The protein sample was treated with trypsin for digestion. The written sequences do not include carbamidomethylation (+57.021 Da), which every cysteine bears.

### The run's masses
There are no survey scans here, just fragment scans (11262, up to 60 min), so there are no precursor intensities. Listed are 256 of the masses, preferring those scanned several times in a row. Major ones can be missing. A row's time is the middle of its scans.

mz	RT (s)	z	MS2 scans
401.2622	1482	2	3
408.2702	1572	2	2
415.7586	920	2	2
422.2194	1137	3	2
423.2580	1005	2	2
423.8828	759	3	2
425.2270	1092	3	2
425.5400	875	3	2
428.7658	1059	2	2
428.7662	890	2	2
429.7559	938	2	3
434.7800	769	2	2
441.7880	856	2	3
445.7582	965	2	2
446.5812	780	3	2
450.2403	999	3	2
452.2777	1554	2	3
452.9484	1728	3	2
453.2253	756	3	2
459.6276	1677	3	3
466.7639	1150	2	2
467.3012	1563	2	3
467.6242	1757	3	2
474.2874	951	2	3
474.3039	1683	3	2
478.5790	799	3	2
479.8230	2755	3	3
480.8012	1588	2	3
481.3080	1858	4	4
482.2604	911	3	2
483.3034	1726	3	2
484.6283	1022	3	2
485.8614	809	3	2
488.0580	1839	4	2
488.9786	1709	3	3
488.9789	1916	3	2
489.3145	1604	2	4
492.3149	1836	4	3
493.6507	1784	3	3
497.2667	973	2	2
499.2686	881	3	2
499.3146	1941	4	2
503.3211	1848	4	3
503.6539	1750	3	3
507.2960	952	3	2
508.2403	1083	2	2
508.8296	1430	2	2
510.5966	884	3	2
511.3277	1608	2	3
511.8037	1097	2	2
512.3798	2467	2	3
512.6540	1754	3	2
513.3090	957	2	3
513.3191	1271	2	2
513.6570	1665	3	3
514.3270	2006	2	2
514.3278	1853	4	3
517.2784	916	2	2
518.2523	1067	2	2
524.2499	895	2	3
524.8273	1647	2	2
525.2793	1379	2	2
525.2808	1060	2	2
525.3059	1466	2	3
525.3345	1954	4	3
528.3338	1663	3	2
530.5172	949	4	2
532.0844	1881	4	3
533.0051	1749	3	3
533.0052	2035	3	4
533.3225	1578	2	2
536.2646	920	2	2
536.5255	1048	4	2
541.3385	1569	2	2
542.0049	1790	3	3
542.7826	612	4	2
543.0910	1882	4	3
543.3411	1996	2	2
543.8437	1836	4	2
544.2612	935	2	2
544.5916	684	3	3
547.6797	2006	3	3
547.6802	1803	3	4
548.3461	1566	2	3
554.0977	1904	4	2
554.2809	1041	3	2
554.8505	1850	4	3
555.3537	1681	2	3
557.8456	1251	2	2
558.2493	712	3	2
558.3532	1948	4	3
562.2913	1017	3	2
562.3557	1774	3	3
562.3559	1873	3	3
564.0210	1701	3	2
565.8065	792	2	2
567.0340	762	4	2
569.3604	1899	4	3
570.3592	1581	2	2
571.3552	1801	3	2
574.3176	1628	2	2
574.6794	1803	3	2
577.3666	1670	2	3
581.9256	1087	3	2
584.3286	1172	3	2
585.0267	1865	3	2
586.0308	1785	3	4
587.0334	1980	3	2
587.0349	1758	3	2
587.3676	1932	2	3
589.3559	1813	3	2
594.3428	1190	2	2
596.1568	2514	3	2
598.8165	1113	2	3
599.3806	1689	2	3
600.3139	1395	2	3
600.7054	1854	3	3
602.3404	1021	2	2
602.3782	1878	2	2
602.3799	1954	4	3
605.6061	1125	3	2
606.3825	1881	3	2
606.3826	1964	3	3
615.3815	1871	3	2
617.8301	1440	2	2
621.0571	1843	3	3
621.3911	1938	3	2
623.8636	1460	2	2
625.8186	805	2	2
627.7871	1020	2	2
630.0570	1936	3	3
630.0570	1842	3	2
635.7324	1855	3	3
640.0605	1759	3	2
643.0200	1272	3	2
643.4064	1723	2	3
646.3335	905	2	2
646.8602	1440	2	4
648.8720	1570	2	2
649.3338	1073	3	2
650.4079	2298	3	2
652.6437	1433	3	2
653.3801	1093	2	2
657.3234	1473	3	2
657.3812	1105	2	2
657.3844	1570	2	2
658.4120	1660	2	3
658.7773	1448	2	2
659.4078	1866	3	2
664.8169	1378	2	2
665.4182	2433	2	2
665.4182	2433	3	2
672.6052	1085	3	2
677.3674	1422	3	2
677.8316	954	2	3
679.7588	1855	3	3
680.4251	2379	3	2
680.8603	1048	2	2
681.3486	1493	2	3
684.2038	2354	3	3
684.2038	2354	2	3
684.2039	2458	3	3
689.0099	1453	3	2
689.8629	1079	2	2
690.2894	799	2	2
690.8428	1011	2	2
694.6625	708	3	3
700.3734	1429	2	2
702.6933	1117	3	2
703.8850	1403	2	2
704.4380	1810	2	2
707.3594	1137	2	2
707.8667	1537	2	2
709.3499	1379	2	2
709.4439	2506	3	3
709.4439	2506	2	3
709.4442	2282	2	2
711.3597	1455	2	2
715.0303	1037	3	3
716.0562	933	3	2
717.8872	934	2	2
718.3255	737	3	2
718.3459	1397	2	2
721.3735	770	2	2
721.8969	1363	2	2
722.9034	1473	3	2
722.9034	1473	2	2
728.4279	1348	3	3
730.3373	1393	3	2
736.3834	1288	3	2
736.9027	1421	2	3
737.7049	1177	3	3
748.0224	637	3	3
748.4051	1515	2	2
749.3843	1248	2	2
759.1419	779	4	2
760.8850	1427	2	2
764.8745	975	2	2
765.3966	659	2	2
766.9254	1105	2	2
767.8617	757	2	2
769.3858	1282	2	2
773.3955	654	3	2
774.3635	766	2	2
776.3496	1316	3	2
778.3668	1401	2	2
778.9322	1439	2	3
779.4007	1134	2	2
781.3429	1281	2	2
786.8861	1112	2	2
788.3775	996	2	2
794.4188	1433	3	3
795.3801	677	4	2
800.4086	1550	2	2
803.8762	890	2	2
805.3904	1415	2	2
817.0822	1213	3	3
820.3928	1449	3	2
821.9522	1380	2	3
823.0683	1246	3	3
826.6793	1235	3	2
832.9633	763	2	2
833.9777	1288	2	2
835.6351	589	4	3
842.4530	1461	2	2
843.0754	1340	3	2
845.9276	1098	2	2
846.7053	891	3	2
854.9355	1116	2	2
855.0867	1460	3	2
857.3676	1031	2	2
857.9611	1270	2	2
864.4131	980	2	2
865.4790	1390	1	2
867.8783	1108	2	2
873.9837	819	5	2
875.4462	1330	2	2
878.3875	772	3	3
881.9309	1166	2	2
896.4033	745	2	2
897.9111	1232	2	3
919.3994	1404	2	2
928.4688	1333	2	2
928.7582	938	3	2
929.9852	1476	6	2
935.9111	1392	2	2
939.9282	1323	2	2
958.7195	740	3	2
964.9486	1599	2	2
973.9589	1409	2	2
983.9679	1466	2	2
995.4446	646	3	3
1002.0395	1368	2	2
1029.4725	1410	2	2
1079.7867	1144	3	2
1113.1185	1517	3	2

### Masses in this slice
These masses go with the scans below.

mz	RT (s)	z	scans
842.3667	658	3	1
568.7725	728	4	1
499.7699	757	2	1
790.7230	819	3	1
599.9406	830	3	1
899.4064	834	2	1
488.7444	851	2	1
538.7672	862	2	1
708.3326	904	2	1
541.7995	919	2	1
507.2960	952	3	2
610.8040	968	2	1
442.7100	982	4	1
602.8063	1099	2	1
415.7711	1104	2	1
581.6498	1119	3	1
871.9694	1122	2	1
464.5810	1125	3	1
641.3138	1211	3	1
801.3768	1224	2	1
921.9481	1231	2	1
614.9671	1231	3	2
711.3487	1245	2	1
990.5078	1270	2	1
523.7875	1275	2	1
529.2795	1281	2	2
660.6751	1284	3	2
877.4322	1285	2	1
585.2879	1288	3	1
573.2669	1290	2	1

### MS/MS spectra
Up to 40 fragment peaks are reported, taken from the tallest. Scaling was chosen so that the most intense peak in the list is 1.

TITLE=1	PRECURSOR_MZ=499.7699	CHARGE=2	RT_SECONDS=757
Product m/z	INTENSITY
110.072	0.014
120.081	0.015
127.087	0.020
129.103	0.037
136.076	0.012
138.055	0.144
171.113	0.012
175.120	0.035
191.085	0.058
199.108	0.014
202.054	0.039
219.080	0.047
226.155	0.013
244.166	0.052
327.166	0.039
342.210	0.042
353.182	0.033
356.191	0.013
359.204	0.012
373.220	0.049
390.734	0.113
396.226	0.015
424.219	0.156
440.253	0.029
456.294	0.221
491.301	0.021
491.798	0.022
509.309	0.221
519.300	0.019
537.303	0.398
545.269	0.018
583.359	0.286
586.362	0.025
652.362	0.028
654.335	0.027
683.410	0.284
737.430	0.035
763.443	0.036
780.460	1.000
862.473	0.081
Peak identities: 129.103 -> y1-H2O, 191.085 -> a2, 219.080 -> b2, 226.155 -> y2-H2O, 244.166 -> y2, 327.166 -> int(PSAA), 342.210 -> y7++, 353.182 -> int(PPSA), 390.734 -> y8++, 424.219 -> int(PPSAA), 440.253 -> int(PSAAL), 537.303 -> int(PPSAAL), 586.362 -> y6, 683.410 -> y7, 763.443 -> y8-NH3, 780.460 -> y8
Assignment: AM(ox)PPSAALPK
Match confidence: 90%

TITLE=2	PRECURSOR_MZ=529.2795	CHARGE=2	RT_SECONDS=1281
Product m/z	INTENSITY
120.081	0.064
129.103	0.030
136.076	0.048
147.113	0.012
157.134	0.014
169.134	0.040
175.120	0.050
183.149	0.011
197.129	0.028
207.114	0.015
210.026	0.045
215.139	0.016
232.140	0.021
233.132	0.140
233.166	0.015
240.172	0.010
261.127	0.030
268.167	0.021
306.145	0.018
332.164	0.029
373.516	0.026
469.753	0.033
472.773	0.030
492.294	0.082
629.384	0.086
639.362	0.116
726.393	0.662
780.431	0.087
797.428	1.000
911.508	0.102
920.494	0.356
Peak identities: 120.081 -> Imm-F, 175.120 -> y1, 197.129 -> b2-CH4SO, 232.140 -> y2, 233.132 -> a2, 261.127 -> b2, 268.167 -> b3-CH4SO, 306.145 -> int(ASF), 332.164 -> b3, 492.294 -> y4, 639.362 -> y5, 726.393 -> y6, 797.428 -> y7
Assignment: M(ox)LASFFLGR
Match confidence: 99%

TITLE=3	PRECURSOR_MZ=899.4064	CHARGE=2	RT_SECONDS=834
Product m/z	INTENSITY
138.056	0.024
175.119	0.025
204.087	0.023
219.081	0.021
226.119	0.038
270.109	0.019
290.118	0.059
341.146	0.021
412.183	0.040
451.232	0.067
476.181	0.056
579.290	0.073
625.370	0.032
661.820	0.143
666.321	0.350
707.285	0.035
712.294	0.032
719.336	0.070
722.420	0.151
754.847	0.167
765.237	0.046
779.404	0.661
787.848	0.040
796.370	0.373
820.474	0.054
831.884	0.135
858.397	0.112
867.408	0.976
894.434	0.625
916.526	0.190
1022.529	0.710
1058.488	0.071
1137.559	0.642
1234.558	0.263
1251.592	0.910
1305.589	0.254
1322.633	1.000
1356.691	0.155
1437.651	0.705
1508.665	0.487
Peak identities: 175.119 -> y1, 219.081 -> int(AM(ox)), 226.119 -> b3-CH4SO, 290.118 -> b3, 412.183 -> b5-CH4SO, 451.232 -> y3, 476.181 -> b5, 579.290 -> y4, 661.820 -> y11++, 666.321 -> y5, 712.294 -> b8-CH4SO, 719.336 -> y12++, 754.847 -> y13++, 779.404 -> y6, 867.408 -> parent-CH4SO++, 894.434 -> y7, 1022.529 -> y8, 1137.559 -> y9, 1234.558 -> y10-NH3, 1251.592 -> y10, 1322.633 -> y11, 1437.651 -> y12
Assignment: AAM(ox)ADANDKDLSQFER
Match confidence: 99%

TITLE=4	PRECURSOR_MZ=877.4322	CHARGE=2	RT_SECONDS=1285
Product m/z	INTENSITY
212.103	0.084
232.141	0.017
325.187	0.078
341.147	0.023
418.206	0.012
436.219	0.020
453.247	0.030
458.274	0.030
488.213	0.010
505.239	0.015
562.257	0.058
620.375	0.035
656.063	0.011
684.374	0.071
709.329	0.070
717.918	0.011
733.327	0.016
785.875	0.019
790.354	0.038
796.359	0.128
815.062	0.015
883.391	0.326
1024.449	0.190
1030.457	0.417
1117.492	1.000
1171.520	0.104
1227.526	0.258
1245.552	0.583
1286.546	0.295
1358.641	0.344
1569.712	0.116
Peak identities: 212.103 -> int(PN), 232.141 -> y2, 325.187 -> int(LPN), 418.206 -> y4, 453.247 -> int(PNLQ), 488.213 -> y5-NH3, 505.239 -> y5, 562.257 -> y6, 709.329 -> y7, 796.359 -> y8, 883.391 -> y9, 1030.457 -> y10, 1117.492 -> y11, 1245.552 -> y12, 1358.641 -> y13
Assignment: ALPNLQSFSSFGSGEGR
Match confidence: 99%
Probably mixed in: IEPQDFFSGCDSPVR/2 at m/z 877.39, with 458.274 -> y4, 733.327 -> y6, 790.354 -> y7, 1024.449 -> y9, 1171.520 -> y10, 1286.546 -> y11

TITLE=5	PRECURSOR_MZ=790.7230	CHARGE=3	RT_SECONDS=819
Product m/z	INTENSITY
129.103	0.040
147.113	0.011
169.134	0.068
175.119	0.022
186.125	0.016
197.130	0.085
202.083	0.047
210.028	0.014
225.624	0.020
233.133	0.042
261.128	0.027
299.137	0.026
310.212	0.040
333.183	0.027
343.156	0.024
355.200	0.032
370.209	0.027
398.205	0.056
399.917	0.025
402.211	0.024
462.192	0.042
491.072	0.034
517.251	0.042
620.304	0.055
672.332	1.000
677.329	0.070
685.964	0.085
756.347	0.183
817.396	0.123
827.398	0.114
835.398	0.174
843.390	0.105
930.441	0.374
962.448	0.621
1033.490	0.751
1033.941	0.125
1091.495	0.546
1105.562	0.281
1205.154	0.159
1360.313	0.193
Peak identities: 129.103 -> y1-H2O, 147.113 -> y1, 169.134 -> int(PV-CO), 197.130 -> int(PV), 202.083 -> b2, 299.137 -> b3, 310.212 -> int(PVL), 333.183 -> y3, 355.200 -> int(PEK), 370.209 -> a4, 398.205 -> b4, 517.251 -> y9++, 672.332 -> y6, 817.396 -> y15++, 835.398 -> y7, 930.441 -> y17++, 1033.490 -> y9
Assignment: SNPVLPEKTQGDAPTYPNQGEK
Match confidence: 90%

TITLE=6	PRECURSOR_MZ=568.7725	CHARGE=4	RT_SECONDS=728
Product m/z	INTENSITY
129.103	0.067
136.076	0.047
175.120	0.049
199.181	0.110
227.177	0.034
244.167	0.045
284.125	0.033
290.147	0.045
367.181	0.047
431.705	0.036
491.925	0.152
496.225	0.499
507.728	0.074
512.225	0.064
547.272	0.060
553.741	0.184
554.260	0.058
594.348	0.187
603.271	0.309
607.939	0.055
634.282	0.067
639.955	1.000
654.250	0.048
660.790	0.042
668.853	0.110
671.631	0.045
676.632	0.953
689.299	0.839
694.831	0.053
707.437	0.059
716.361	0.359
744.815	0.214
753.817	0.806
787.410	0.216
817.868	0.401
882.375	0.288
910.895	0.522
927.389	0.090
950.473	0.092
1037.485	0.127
Peak identities: 175.120 -> y1, 199.181 -> a2, 227.177 -> b2, 284.125 -> int(PGE), 290.147 -> y2, 367.181 -> y6++, 431.705 -> y7++, 496.225 -> y8++, 553.741 -> y9++, 603.271 -> y10++, 639.955 -> y17+++, 660.790 -> y11++, 689.299 -> y12++, 744.815 -> y13-H2O++, 753.817 -> y13++, 817.868 -> y14++, 882.375 -> y15++, 910.895 -> y16++
Assignment: LLQPGEKEGDVDEEASREDR
Match confidence: 99%

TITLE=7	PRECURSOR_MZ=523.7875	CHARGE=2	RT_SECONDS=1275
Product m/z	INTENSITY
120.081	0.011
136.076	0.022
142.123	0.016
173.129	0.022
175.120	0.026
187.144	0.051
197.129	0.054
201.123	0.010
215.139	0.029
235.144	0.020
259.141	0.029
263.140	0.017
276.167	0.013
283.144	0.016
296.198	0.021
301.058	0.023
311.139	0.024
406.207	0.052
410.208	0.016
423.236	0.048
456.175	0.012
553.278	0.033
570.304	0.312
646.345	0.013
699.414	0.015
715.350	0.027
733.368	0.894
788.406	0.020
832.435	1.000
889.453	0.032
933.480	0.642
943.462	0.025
Peak identities: 120.081 -> Imm-F, 136.076 -> Imm-Y, 173.129 -> int(TV-CO), 175.120 -> y1, 187.144 -> a2, 197.129 -> b2-H2O, 201.123 -> int(TV), 215.139 -> b2, 235.144 -> int(VY-CO), 259.141 -> y2-NH3, 263.140 -> int(VY), 276.167 -> y2, 283.144 -> int(YF-CO), 296.198 -> b3-H2O, 311.139 -> int(YF), 406.207 -> y3-NH3, 410.208 -> int(VYF), 423.236 -> y3, 553.278 -> y4-NH3, 570.304 -> y4, 733.368 -> y5, 832.435 -> y6, 933.480 -> y7
Assignment: ITVYFFTR
Match confidence: 99%

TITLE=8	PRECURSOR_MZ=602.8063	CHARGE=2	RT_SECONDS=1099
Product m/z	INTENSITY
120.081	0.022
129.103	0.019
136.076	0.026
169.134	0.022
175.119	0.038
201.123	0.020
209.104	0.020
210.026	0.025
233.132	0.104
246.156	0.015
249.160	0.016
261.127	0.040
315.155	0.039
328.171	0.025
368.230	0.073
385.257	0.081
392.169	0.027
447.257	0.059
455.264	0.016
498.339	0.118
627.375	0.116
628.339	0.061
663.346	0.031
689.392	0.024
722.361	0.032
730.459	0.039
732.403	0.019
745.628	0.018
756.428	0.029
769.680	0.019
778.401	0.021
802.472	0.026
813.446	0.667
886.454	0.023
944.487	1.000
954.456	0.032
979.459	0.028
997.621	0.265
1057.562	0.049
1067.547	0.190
Peak identities: 175.119 -> y1, 233.132 -> a2, 261.127 -> b2, 328.171 -> b3-CH4SO, 368.230 -> y3-NH3, 385.257 -> y3, 392.169 -> b3, 498.339 -> y4, 627.375 -> y5, 756.428 -> y6, 813.446 -> y7, 944.487 -> y8, 1057.562 -> y9
Assignment: M(ox)LMGEEIPLR
Match confidence: 99%

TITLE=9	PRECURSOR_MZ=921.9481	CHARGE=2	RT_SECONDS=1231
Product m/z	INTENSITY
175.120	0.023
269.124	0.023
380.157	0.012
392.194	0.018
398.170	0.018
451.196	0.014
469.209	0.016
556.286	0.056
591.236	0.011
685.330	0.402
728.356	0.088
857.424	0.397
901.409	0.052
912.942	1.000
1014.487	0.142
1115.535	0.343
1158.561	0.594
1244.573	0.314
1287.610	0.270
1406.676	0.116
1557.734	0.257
Peak identities: 175.120 -> y1, 269.124 -> b2-NH3, 392.194 -> y3-NH3, 398.170 -> b3-NH3, 469.209 -> b4-NH3, 556.286 -> y4, 685.330 -> y5, 728.356 -> b6, 857.424 -> y14++, 901.409 -> y7, 912.942 -> parent-H2O++, 1014.487 -> y8, 1115.535 -> y9, 1158.561 -> b10, 1244.573 -> y10, 1287.610 -> b11, 1557.734 -> y13
Assignment: EREALETLTDEFYAR
Match confidence: 99%

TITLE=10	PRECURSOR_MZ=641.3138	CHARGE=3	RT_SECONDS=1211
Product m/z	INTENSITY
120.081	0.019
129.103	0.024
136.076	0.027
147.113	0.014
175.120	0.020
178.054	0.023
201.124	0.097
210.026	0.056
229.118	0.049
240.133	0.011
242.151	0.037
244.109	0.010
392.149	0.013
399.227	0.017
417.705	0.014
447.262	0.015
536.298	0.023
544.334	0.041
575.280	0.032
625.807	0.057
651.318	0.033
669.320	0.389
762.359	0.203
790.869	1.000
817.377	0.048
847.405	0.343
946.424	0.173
Peak identities: 175.120 -> y1, 201.124 -> a2, 229.118 -> b2, 244.109 -> int(GW), 399.227 -> b4, 417.705 -> y7++, 575.280 -> y10++, 625.807 -> y11++, 669.320 -> y12++, 762.359 -> y13++, 790.869 -> y14++, 817.377 -> y7-NH3, 847.405 -> y15++, 946.424 -> y8-NH3
Assignment: DLLGWSTSVESEETRGR
Match confidence: 99%

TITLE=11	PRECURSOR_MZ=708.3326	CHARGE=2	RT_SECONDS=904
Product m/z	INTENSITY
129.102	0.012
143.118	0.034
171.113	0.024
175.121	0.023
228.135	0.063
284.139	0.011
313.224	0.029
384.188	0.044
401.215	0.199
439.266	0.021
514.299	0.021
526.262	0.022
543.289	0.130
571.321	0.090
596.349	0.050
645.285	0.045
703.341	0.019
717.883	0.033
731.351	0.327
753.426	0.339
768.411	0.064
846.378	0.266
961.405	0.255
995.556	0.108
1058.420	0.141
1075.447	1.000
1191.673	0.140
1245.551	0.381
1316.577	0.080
Peak identities: 143.118 -> a2, 171.113 -> b2, 175.121 -> y1, 228.135 -> b3, 384.188 -> y3-NH3, 401.215 -> y3, 514.299 -> y4, 571.321 -> y5, 731.351 -> y6, 846.378 -> y7, 961.405 -> y8, 1058.420 -> y9-NH3, 1075.447 -> y9, 1245.551 -> y11
Assignment: VAGINDDCGLPER
Match confidence: 99%

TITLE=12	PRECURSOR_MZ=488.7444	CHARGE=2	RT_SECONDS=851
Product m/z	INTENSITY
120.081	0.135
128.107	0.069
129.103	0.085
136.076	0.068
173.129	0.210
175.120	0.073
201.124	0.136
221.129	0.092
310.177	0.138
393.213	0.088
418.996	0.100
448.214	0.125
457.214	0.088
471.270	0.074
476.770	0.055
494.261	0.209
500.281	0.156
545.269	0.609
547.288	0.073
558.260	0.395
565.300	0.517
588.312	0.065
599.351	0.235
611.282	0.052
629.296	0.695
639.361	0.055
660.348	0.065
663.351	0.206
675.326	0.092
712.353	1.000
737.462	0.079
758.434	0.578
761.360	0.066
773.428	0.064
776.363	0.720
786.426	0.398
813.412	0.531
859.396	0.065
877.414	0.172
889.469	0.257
Peak identities: 120.081 -> Imm-F, 129.103 -> y1-H2O, 136.076 -> Imm-Y, 173.129 -> a2, 201.124 -> b2, 310.177 -> y2, 393.213 -> y3-CH4SO, 457.214 -> y3, 494.261 -> y4-CH4SO, 558.260 -> y4, 565.300 -> y5-CH4SO, 611.282 -> y5-H2O, 629.296 -> y5, 776.363 -> y6, 813.412 -> y7-CH4SO, 859.396 -> y7-H2O, 877.414 -> y7
Assignment: VTFATM(ox)YK
Match confidence: 99%
Probably mixed in: LSNRPAFMPSEGR/3 at m/z 487.91, with 175.120 -> y1, 448.214 -> y4, 471.270 -> b4, 545.269 -> y5, 639.361 -> b6, 786.426 -> b7

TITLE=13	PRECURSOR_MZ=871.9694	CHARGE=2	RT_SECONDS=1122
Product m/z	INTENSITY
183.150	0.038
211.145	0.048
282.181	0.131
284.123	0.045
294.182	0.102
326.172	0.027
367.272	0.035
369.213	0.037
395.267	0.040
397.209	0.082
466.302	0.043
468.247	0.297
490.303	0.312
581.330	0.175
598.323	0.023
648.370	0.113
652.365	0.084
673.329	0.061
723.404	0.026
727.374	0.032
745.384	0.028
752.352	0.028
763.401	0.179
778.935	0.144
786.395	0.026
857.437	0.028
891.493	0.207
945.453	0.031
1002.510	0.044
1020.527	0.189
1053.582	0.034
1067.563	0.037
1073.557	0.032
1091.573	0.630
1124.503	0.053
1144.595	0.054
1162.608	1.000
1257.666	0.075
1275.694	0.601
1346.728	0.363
Peak identities: 183.150 -> int(PL-CO), 211.145 -> int(PL), 282.181 -> int(PLA), 284.123 -> b3, 294.182 -> y2, 326.172 -> int(DPL), 369.213 -> a4, 395.267 -> int(PLAL), 397.209 -> b4, 466.302 -> int(PLALA), 468.247 -> b5, 490.303 -> y4, 581.330 -> b6, 648.370 -> y6, 652.365 -> b7, 723.404 -> b8, 745.384 -> y7-H2O, 763.401 -> y7, 778.935 -> y15++, 891.493 -> y8, 1020.527 -> y9, 1073.557 -> y10-H2O, 1091.573 -> y10, 1144.595 -> y11-H2O, 1162.608 -> y11, 1275.694 -> y12, 1346.728 -> y13
Assignment: ADPLALAAEKDGTPVFK
Match confidence: 99%

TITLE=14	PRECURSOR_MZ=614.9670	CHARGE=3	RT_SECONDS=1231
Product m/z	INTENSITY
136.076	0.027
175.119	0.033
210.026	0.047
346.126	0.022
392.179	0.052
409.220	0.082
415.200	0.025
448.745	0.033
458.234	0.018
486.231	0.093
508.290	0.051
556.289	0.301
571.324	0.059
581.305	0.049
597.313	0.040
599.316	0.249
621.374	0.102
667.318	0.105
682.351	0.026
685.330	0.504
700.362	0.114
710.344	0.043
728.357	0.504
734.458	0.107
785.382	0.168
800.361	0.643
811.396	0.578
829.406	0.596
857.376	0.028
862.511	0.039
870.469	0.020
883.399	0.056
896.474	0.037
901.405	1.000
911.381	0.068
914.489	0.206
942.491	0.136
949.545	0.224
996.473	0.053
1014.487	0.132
Same neutral mass as scan 9, in a different charge state and at about the same time. Shared peaks include scan 9's b6, y1, y4, y5, y7 and y8.
Peak identities: 136.076 -> Imm-Y, 175.119 -> y1, 346.126 -> int(TDE), 409.220 -> y3, 458.234 -> a4, 486.231 -> b4, 556.289 -> y4, 571.324 -> a5, 581.305 -> b5-H2O, 599.316 -> b5, 667.318 -> y5-H2O, 685.330 -> y5, 700.362 -> a6, 710.344 -> b6-H2O, 728.357 -> b6, 800.361 -> y6, 811.396 -> b7-H2O, 829.406 -> b7, 883.399 -> y7-H2O, 901.405 -> y7, 914.489 -> a8, 942.491 -> b8, 996.473 -> y8-H2O, 1014.487 -> y8
Assignment: EREALETLTDEFYAR
Match confidence: 99%
Probably mixed in: YNSQLLSFVR/2 at m/z 613.83, with 508.290 -> y4, 621.374 -> y5, 734.458 -> y6, 862.511 -> y7, 949.545 -> y8

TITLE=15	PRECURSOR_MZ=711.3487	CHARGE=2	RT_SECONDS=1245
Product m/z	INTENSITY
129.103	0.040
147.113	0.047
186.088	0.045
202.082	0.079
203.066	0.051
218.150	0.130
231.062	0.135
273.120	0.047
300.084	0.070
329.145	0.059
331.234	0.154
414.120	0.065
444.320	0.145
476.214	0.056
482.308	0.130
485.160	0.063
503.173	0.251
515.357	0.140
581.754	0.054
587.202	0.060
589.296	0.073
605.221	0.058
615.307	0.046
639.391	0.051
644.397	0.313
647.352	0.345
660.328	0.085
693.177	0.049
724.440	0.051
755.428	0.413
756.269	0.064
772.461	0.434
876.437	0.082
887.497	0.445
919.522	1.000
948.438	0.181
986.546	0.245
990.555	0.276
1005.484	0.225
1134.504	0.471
Peak identities: 129.103 -> y1-H2O, 147.113 -> y1, 186.088 -> int(NA), 202.082 -> int(SN), 203.066 -> a2, 218.150 -> y2, 231.062 -> b2, 273.120 -> int(SNA), 300.084 -> b3-H2O, 329.145 -> int(QEA), 331.234 -> y3, 444.320 -> y4, 476.214 -> int(AFQE), 485.160 -> b5-H2O, 503.173 -> b5, 515.357 -> y5, 644.397 -> y6, 755.428 -> y7-NH3, 772.461 -> y7, 919.522 -> y8, 990.555 -> y9
Assignment: DDSNAFQEALLAK
Match confidence: 99%

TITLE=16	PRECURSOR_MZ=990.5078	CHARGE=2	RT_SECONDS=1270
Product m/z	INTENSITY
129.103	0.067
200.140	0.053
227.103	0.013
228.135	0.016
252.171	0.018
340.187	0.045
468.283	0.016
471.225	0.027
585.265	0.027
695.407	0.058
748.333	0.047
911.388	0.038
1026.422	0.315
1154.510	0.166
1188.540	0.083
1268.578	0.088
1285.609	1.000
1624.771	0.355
Peak identities: 200.140 -> a2, 227.103 -> int(PE), 228.135 -> b2, 340.187 -> int(PEI), 468.283 -> int(LKPE), 471.225 -> int(PPFE), 585.265 -> int(PPFEN), 695.407 -> b6, 748.333 -> int(PPFENY), 1188.540 -> y9, 1268.578 -> y10-NH3, 1285.609 -> y10, 1624.771 -> y13
Assignment: NLKPEIPPFENYYDKL
Match confidence: 90%

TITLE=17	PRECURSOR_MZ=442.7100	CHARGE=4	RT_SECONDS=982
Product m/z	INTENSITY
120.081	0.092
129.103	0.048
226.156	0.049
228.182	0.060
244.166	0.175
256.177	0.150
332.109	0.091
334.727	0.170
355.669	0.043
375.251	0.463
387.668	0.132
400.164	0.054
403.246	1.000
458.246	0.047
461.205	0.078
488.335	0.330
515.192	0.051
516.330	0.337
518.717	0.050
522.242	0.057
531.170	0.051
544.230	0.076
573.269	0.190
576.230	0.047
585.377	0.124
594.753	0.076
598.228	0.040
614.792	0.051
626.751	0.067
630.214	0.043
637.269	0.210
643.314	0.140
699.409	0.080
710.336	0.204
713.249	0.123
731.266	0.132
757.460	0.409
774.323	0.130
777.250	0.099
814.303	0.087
Peak identities: 120.081 -> Imm-F, 129.103 -> y1-H2O, 226.156 -> y2-H2O, 228.182 -> a2, 244.166 -> y2, 256.177 -> b2, 332.109 -> int(TDD), 355.669 -> y6-CH4SO++, 375.251 -> a3, 387.668 -> y6++, 400.164 -> int(DFH), 403.246 -> b3, 458.246 -> y4-CH4SO, 461.205 -> y7++, 488.335 -> a4, 515.192 -> int(DDFH), 516.330 -> b4, 518.717 -> y8++, 522.242 -> y4, 531.170 -> int(HDMM(ox)), 544.230 -> y9-CH4SO++, 573.269 -> y5-CH4SO, 576.230 -> y9++, 594.753 -> y10-CH4SO++, 614.792 -> b10-H2O++, 626.751 -> y10++, 637.269 -> y5, 774.323 -> y6
Assignment: RVFITDDFHDMM(ox)PK
Match confidence: 70%
Alternative assignments: RVFITDDFHDM(ox)MPK (confidence 30%)

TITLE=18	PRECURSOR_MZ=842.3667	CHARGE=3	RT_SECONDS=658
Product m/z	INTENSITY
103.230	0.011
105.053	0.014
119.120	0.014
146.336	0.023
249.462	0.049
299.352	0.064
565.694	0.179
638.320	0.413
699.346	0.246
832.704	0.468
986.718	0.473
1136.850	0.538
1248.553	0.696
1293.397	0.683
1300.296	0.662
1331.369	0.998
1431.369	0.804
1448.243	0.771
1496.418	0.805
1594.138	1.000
Peak identities: nothing assigned
Assignment: no reliable match

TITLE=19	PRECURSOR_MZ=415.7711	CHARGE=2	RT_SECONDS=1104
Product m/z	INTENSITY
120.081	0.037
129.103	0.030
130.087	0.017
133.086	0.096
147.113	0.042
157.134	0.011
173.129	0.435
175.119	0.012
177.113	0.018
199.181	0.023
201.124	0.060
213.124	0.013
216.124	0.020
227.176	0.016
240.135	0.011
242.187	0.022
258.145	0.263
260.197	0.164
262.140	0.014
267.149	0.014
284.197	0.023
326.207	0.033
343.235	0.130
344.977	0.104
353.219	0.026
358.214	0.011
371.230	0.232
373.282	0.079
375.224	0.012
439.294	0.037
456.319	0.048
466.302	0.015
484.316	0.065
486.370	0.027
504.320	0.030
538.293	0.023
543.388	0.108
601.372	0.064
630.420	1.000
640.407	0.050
Peak identities: 129.103 -> y1-H2O, 130.087 -> y1-NH3, 147.113 -> y1, 173.129 -> a2, 199.181 -> int(LL-CO), 201.124 -> b2, 227.176 -> int(LL), 240.135 -> b3-H2O, 242.187 -> y2-H2O, 258.145 -> b3, 260.197 -> y2, 284.197 -> int(GLL), 343.235 -> a4, 353.219 -> b4-H2O, 371.230 -> b4, 456.319 -> a5, 466.302 -> b5-H2O, 484.316 -> b5, 630.420 -> y6
Assignment: TVGLLSIK
Match confidence: 95%

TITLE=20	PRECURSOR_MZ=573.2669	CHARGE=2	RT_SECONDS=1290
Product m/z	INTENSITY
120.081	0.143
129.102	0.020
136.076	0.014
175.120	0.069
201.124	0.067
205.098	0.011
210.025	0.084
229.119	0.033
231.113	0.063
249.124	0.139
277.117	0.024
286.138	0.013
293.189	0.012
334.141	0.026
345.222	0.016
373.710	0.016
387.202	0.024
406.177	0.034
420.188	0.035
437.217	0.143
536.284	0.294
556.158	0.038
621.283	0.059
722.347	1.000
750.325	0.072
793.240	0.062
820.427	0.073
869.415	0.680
Peak identities: 120.081 -> Imm-F, 175.120 -> y1, 201.124 -> int(EV-CO), 205.098 -> int(FG), 229.119 -> int(EV), 249.124 -> a2, 277.117 -> b2, 286.138 -> int(GEV), 334.141 -> int(FGE), 406.177 -> b3-H2O, 420.188 -> y3-NH3, 437.217 -> y3, 536.284 -> y4, 722.347 -> y6, 869.415 -> y7
Assignment: EFFGEVFDR
Match confidence: 99%

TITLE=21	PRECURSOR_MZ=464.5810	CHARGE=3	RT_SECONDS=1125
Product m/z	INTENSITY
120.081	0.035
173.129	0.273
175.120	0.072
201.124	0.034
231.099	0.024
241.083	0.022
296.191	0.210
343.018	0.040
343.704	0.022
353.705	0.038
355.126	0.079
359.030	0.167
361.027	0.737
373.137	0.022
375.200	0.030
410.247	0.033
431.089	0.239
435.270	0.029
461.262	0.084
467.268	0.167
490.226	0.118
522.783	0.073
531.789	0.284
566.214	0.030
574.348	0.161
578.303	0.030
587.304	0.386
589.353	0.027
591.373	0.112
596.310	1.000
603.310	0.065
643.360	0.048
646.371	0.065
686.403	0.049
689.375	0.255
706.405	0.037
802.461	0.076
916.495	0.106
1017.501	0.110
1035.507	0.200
Peak identities: 120.081 -> Imm-F, 173.129 -> a2, 175.120 -> y1, 201.124 -> b2, 296.191 -> y4++, 353.705 -> y5++, 355.126 -> int(EEN-H2O), 373.137 -> int(EEN), 410.247 -> y6++, 461.262 -> y3-NH3, 467.268 -> y7++, 522.783 -> y8-H2O++, 531.789 -> y8++, 574.348 -> y4-NH3, 587.304 -> y9-H2O++, 591.373 -> y4, 596.310 -> y9++, 689.375 -> y5-NH3, 706.405 -> y5, 802.461 -> y6-NH3, 916.495 -> y7-NH3
Assignment: SIEENLDLFRR
Match confidence: 99%

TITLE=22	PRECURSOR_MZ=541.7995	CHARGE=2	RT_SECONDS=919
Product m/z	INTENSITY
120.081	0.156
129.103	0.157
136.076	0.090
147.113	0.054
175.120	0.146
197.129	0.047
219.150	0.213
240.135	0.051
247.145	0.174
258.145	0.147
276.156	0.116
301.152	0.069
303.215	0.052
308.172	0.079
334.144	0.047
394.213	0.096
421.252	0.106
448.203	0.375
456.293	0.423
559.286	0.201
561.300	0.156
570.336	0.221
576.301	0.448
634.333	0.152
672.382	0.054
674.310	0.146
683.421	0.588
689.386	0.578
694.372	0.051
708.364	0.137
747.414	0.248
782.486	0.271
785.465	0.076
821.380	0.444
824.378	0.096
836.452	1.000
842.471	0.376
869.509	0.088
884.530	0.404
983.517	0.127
Peak identities: 120.081 -> Imm-F, 129.103 -> y1-H2O, 147.113 -> y1, 219.150 -> a2, 247.145 -> b2, 258.145 -> y2-H2O, 276.156 -> y2, 301.152 -> int(KGD), 394.213 -> b3, 448.203 -> y4, 576.301 -> y5, 689.386 -> y6, 836.452 -> y7, 983.517 -> y8
Assignment: VFFLKGDEK
Match confidence: 99%

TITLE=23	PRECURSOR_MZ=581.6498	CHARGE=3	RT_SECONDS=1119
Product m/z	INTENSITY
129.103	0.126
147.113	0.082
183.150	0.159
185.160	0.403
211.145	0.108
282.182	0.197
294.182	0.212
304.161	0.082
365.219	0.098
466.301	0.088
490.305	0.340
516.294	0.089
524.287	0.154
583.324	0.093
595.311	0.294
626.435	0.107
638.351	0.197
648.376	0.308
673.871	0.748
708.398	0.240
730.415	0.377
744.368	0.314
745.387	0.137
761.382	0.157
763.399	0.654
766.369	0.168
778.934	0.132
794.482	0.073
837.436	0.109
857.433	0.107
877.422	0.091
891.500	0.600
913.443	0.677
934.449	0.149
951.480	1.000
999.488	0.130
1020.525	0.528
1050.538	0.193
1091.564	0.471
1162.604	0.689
The same neutral mass as scan 13, at another charge and at about the same time. Recurring here: scan 13's y4, y6, y7, y8, y9, y10, y11 and y15++.
Peak identities: 129.103 -> y1-H2O, 147.113 -> y1, 183.150 -> int(PL-CO), 211.145 -> int(PL), 282.182 -> int(PLA), 294.182 -> y2, 466.301 -> int(PLALA), 490.305 -> y4, 638.351 -> y12++, 648.376 -> y6, 673.871 -> y13++, 730.415 -> y14++, 745.387 -> y7-H2O, 763.399 -> y7, 778.934 -> y15++, 891.500 -> y8, 1020.525 -> y9, 1091.564 -> y10, 1162.604 -> y11
Assignment: ADPLALAAEKDGTPVFK
Match confidence: 99%

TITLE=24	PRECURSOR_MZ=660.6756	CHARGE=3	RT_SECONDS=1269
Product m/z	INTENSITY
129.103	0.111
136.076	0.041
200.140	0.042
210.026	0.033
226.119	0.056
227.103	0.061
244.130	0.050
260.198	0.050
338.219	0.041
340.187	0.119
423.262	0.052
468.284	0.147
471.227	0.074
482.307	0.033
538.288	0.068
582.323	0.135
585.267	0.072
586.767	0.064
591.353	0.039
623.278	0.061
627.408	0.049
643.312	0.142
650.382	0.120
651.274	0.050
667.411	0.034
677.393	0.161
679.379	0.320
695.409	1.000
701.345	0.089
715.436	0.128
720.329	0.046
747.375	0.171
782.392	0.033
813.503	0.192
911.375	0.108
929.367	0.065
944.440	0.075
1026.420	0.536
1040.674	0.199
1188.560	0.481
Peak identities: 136.076 -> Imm-Y, 200.140 -> a2, 227.103 -> int(PE), 244.130 -> int(DK), 260.198 -> y2, 338.219 -> b3-H2O, 340.187 -> int(PEI), 468.284 -> int(LKPE), 471.227 -> int(PPFE), 538.288 -> y4, 582.323 -> b5, 585.267 -> int(PPFEN), 643.312 -> y10++, 651.274 -> int(PFENY), 667.411 -> a6, 677.393 -> b6-H2O, 695.409 -> b6, 701.345 -> y5, 944.440 -> y7, 1188.560 -> y9
Assignment: NLKPEIPPFENYYDKL
Match confidence: 90%

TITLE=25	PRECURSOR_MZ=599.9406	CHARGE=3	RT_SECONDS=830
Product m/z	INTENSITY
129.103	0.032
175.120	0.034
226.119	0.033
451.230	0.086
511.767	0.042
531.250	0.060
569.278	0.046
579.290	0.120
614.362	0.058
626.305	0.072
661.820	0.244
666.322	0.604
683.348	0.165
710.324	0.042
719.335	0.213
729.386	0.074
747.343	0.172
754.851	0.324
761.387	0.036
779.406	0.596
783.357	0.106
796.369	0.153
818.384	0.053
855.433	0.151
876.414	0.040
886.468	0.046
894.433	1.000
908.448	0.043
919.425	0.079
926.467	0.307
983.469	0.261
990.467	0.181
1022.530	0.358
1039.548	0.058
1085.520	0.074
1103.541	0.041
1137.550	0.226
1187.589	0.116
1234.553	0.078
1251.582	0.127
The same neutral mass as scan 3, at another charge and at about the same time. The peaks in common include scan 3's y5, y6, y7, y8, y9, y11++, y12++ and y13++.
Peak identities: 175.120 -> y1, 226.119 -> y3++, 451.230 -> y3, 511.767 -> y8++, 569.278 -> y9++, 579.290 -> y4, 626.305 -> y10++, 661.820 -> y11++, 666.322 -> y5, 710.324 -> y12-H2O++, 719.335 -> y12++, 754.851 -> y13++, 761.387 -> y6-H2O, 779.406 -> y6, 876.414 -> y7-H2O, 894.433 -> y7, 1022.530 -> y8, 1137.550 -> y9
Assignment: AAM(ox)ADANDKDLSQFER
Match confidence: 99%

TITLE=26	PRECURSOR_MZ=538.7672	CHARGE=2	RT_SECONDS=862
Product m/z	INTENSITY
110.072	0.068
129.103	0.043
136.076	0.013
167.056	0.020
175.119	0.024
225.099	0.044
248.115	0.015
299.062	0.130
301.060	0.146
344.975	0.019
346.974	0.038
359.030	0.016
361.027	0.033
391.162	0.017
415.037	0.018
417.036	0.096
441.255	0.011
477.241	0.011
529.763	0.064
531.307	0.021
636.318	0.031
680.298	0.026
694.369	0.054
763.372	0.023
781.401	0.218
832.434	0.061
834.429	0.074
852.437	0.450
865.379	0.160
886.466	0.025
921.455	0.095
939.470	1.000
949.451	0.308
Peak identities: 110.072 -> Imm-H, 136.076 -> Imm-Y, 175.119 -> y1, 225.099 -> b2, 529.763 -> parent-H2O++, 531.307 -> y4, 694.369 -> y5, 781.401 -> y6, 834.429 -> y7-H2O, 852.437 -> y7, 921.455 -> y8-H2O, 939.470 -> y8
Assignment: HSASYWLGR
Match confidence: 99%

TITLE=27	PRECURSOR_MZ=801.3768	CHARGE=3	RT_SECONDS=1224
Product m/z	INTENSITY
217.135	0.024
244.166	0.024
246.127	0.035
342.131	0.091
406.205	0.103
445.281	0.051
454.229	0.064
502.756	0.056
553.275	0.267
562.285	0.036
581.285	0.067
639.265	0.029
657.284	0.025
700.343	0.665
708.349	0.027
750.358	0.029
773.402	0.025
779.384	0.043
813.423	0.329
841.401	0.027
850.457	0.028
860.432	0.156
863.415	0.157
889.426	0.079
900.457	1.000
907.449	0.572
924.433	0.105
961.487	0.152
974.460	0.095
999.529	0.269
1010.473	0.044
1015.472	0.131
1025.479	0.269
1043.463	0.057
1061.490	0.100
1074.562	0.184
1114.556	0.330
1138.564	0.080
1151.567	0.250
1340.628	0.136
Peak identities: 342.131 -> int(PED), 406.205 -> y4, 553.275 -> y5, 657.284 -> b8-H2O, 700.343 -> y6, 813.423 -> y7, 900.457 -> y8, 974.460 -> b11, 999.529 -> y9, 1061.490 -> b12, 1114.556 -> y10
Assignment: DGSGASSLKGNSPEDVSIFFGSSR via the M+1 peak
Match confidence: 90%

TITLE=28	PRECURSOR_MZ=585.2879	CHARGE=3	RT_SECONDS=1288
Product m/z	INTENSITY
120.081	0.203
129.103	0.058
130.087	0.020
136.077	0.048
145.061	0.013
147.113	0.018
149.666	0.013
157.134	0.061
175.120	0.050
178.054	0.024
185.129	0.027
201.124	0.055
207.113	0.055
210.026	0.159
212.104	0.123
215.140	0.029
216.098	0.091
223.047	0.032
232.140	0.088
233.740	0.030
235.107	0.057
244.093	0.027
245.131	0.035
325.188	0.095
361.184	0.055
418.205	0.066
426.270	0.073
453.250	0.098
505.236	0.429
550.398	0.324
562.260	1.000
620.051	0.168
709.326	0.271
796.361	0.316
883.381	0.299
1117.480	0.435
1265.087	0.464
Same neutral mass as scan 4, at another charge and at about the same time. Shared peaks include scan 4's y2, y4, y5, y6, y7, y8, y9 and y11.
Peak identities: 120.081 -> Imm-F, 145.061 -> int(GS), 157.134 -> a2, 175.120 -> y1, 185.129 -> b2, 207.113 -> int(SF-CO), 212.104 -> int(PN), 216.098 -> int(QS), 232.140 -> y2, 235.107 -> int(SF), 244.093 -> int(GEG), 325.188 -> int(LPN), 361.184 -> y3, 418.205 -> y4, 505.236 -> y5, 562.260 -> y6, 709.326 -> y7, 796.361 -> y8, 883.381 -> y9, 1117.480 -> y11
Assignment: ALPNLQSFSSFGSGEGR
Match confidence: 99%

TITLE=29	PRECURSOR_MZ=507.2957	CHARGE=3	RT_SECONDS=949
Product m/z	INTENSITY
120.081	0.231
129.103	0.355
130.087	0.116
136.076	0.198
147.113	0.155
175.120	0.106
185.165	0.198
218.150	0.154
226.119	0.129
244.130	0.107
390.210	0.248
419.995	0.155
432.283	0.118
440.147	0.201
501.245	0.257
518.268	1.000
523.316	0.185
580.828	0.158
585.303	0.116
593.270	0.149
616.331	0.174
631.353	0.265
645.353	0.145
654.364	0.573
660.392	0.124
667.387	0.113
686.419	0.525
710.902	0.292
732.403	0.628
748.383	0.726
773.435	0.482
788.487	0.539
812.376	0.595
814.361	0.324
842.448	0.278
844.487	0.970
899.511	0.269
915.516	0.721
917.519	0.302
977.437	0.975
Peak identities: 120.081 -> Imm-F, 129.103 -> y1-H2O, 130.087 -> y1-NH3, 147.113 -> y1, 185.165 -> a2, 218.150 -> y2, 432.283 -> y4, 523.316 -> y9++, 580.828 -> y10++, 645.353 -> y11-H2O++, 654.364 -> y11++, 660.392 -> y6, 710.902 -> y12++, 788.487 -> y7, 899.511 -> y8-H2O, 917.519 -> y8
Assignment: VLFDKEKLDTIAK
Match confidence: 99%

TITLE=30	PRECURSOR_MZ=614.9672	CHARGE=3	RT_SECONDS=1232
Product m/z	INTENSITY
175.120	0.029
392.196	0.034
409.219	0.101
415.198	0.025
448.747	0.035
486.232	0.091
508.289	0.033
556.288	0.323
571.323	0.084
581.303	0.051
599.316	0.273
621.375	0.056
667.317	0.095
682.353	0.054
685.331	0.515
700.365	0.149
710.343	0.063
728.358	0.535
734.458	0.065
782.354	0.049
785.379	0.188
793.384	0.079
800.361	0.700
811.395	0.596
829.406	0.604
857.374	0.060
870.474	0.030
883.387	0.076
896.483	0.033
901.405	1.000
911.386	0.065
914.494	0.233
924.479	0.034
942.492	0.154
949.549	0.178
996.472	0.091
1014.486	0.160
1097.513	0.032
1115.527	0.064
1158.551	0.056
The same precursor as scan 14 and at about the same time. The peaks in common include that scan's b8, y1, y3, y4, y5, y6, y7 and y8.
Peak identities: 175.120 -> y1, 392.196 -> y3-NH3, 409.219 -> y3, 415.198 -> b3, 486.232 -> b4, 556.288 -> y4, 571.323 -> a5, 581.303 -> b5-H2O, 599.316 -> b5, 667.317 -> y5-H2O, 685.331 -> y5, 700.365 -> a6, 710.343 -> b6-H2O, 728.358 -> b6, 782.354 -> y6-H2O, 800.361 -> y6, 811.395 -> b7-H2O, 829.406 -> b7, 883.387 -> y7-H2O, 901.405 -> y7, 914.494 -> a8, 924.479 -> b8-H2O, 942.492 -> b8, 996.472 -> y8-H2O, 1014.486 -> y8, 1115.527 -> y9
Assignment: EREALETLTDEFYAR
Match confidence: 99%
Probably mixed in: YNSQLLSFVR/2 at m/z 613.83, with 508.289 -> y4, 621.375 -> y5, 734.458 -> y6, 949.549 -> y8

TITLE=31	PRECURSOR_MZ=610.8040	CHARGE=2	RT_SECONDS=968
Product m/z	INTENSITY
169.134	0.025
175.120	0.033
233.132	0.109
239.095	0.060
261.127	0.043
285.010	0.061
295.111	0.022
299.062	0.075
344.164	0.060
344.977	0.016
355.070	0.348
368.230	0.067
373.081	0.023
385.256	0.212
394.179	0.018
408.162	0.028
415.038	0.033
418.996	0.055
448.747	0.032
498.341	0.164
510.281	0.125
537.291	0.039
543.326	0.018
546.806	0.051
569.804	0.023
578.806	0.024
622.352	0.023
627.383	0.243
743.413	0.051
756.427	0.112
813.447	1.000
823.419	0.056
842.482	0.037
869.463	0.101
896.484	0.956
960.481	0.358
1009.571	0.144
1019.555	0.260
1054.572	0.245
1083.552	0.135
Against scan 8, the neutral mass is about 16.00 Da heavier. The peaks in common include scan 8's b2, y1, y3, y4, y5, y6 and y7. Moved by the same mass: that scan's b3 to 408.162, y8 to 960.481.
Peak identities: 175.120 -> y1, 233.132 -> a2, 261.127 -> b2, 344.164 -> b3-CH4SO, 368.230 -> y3-NH3, 385.256 -> y3, 408.162 -> b3, 498.341 -> y4, 537.291 -> y9++, 578.806 -> parent-CH4SO++, 627.383 -> y5, 756.427 -> y6, 813.447 -> y7, 896.484 -> y8-CH4SO, 960.481 -> y8, 1009.571 -> y9-CH4SO
Assignment: M(ox)LM(ox)GEEIPLR
Match confidence: 99%

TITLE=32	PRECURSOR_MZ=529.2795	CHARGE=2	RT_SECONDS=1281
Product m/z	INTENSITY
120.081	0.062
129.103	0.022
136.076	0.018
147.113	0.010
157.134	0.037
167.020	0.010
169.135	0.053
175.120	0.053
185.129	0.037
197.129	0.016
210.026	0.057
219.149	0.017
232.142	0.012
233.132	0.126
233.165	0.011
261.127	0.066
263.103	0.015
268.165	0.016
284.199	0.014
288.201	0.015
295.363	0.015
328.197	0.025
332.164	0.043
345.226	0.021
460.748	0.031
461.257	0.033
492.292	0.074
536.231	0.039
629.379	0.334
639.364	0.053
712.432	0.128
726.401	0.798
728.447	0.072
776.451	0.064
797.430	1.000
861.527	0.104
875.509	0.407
Same precursor as scan 2 and at about the same time. The peaks in common include that scan's b2, b3, y1, y2, y4, y5, y6 and y7.
Peak identities: 120.081 -> Imm-F, 157.134 -> int(LA-CO), 175.120 -> y1, 185.129 -> int(LA), 197.129 -> b2-CH4SO, 232.142 -> y2, 233.132 -> a2, 261.127 -> b2, 268.165 -> b3-CH4SO, 328.197 -> y3-NH3, 332.164 -> b3, 345.226 -> y3, 492.292 -> y4, 639.364 -> y5, 726.401 -> y6, 797.430 -> y7
Assignment: M(ox)LASFFLGR
Match confidence: 99%

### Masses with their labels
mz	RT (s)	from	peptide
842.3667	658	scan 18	unassigned
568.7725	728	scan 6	LLQPGEKEGDVDEEASREDR
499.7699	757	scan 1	AM(ox)PPSAALPK
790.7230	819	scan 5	SNPVLPEKTQGDAPTYPNQGEK
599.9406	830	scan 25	AAM(ox)ADANDKDLSQFER
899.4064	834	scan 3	AAM(ox)ADANDKDLSQFER
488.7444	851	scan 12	VTFATM(ox)YK
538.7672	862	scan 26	HSASYWLGR
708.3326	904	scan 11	VAGINDDCGLPER
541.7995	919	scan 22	VFFLKGDEK
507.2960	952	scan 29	VLFDKEKLDTIAK
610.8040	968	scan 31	M(ox)LM(ox)GEEIPLR
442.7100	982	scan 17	RVFITDDFHDMM(ox)PK (site uncertain)
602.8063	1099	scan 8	M(ox)LMGEEIPLR
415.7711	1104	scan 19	TVGLLSIK
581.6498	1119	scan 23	ADPLALAAEKDGTPVFK
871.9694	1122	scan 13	ADPLALAAEKDGTPVFK
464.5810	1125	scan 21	SIEENLDLFRR
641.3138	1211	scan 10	DLLGWSTSVESEETRGR
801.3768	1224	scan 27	DGSGASSLKGNSPEDVSIFFGSSR via the M+1 peak
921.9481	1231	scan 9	EREALETLTDEFYAR
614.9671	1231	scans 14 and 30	EREALETLTDEFYAR
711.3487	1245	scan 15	DDSNAFQEALLAK
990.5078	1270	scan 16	NLKPEIPPFENYYDKL
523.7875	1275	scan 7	ITVYFFTR
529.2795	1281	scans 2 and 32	M(ox)LASFFLGR
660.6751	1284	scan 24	NLKPEIPPFENYYDKL
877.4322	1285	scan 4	ALPNLQSFSSFGSGEGR
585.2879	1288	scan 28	ALPNLQSFSSFGSGEGR
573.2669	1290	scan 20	EFFGEVFDR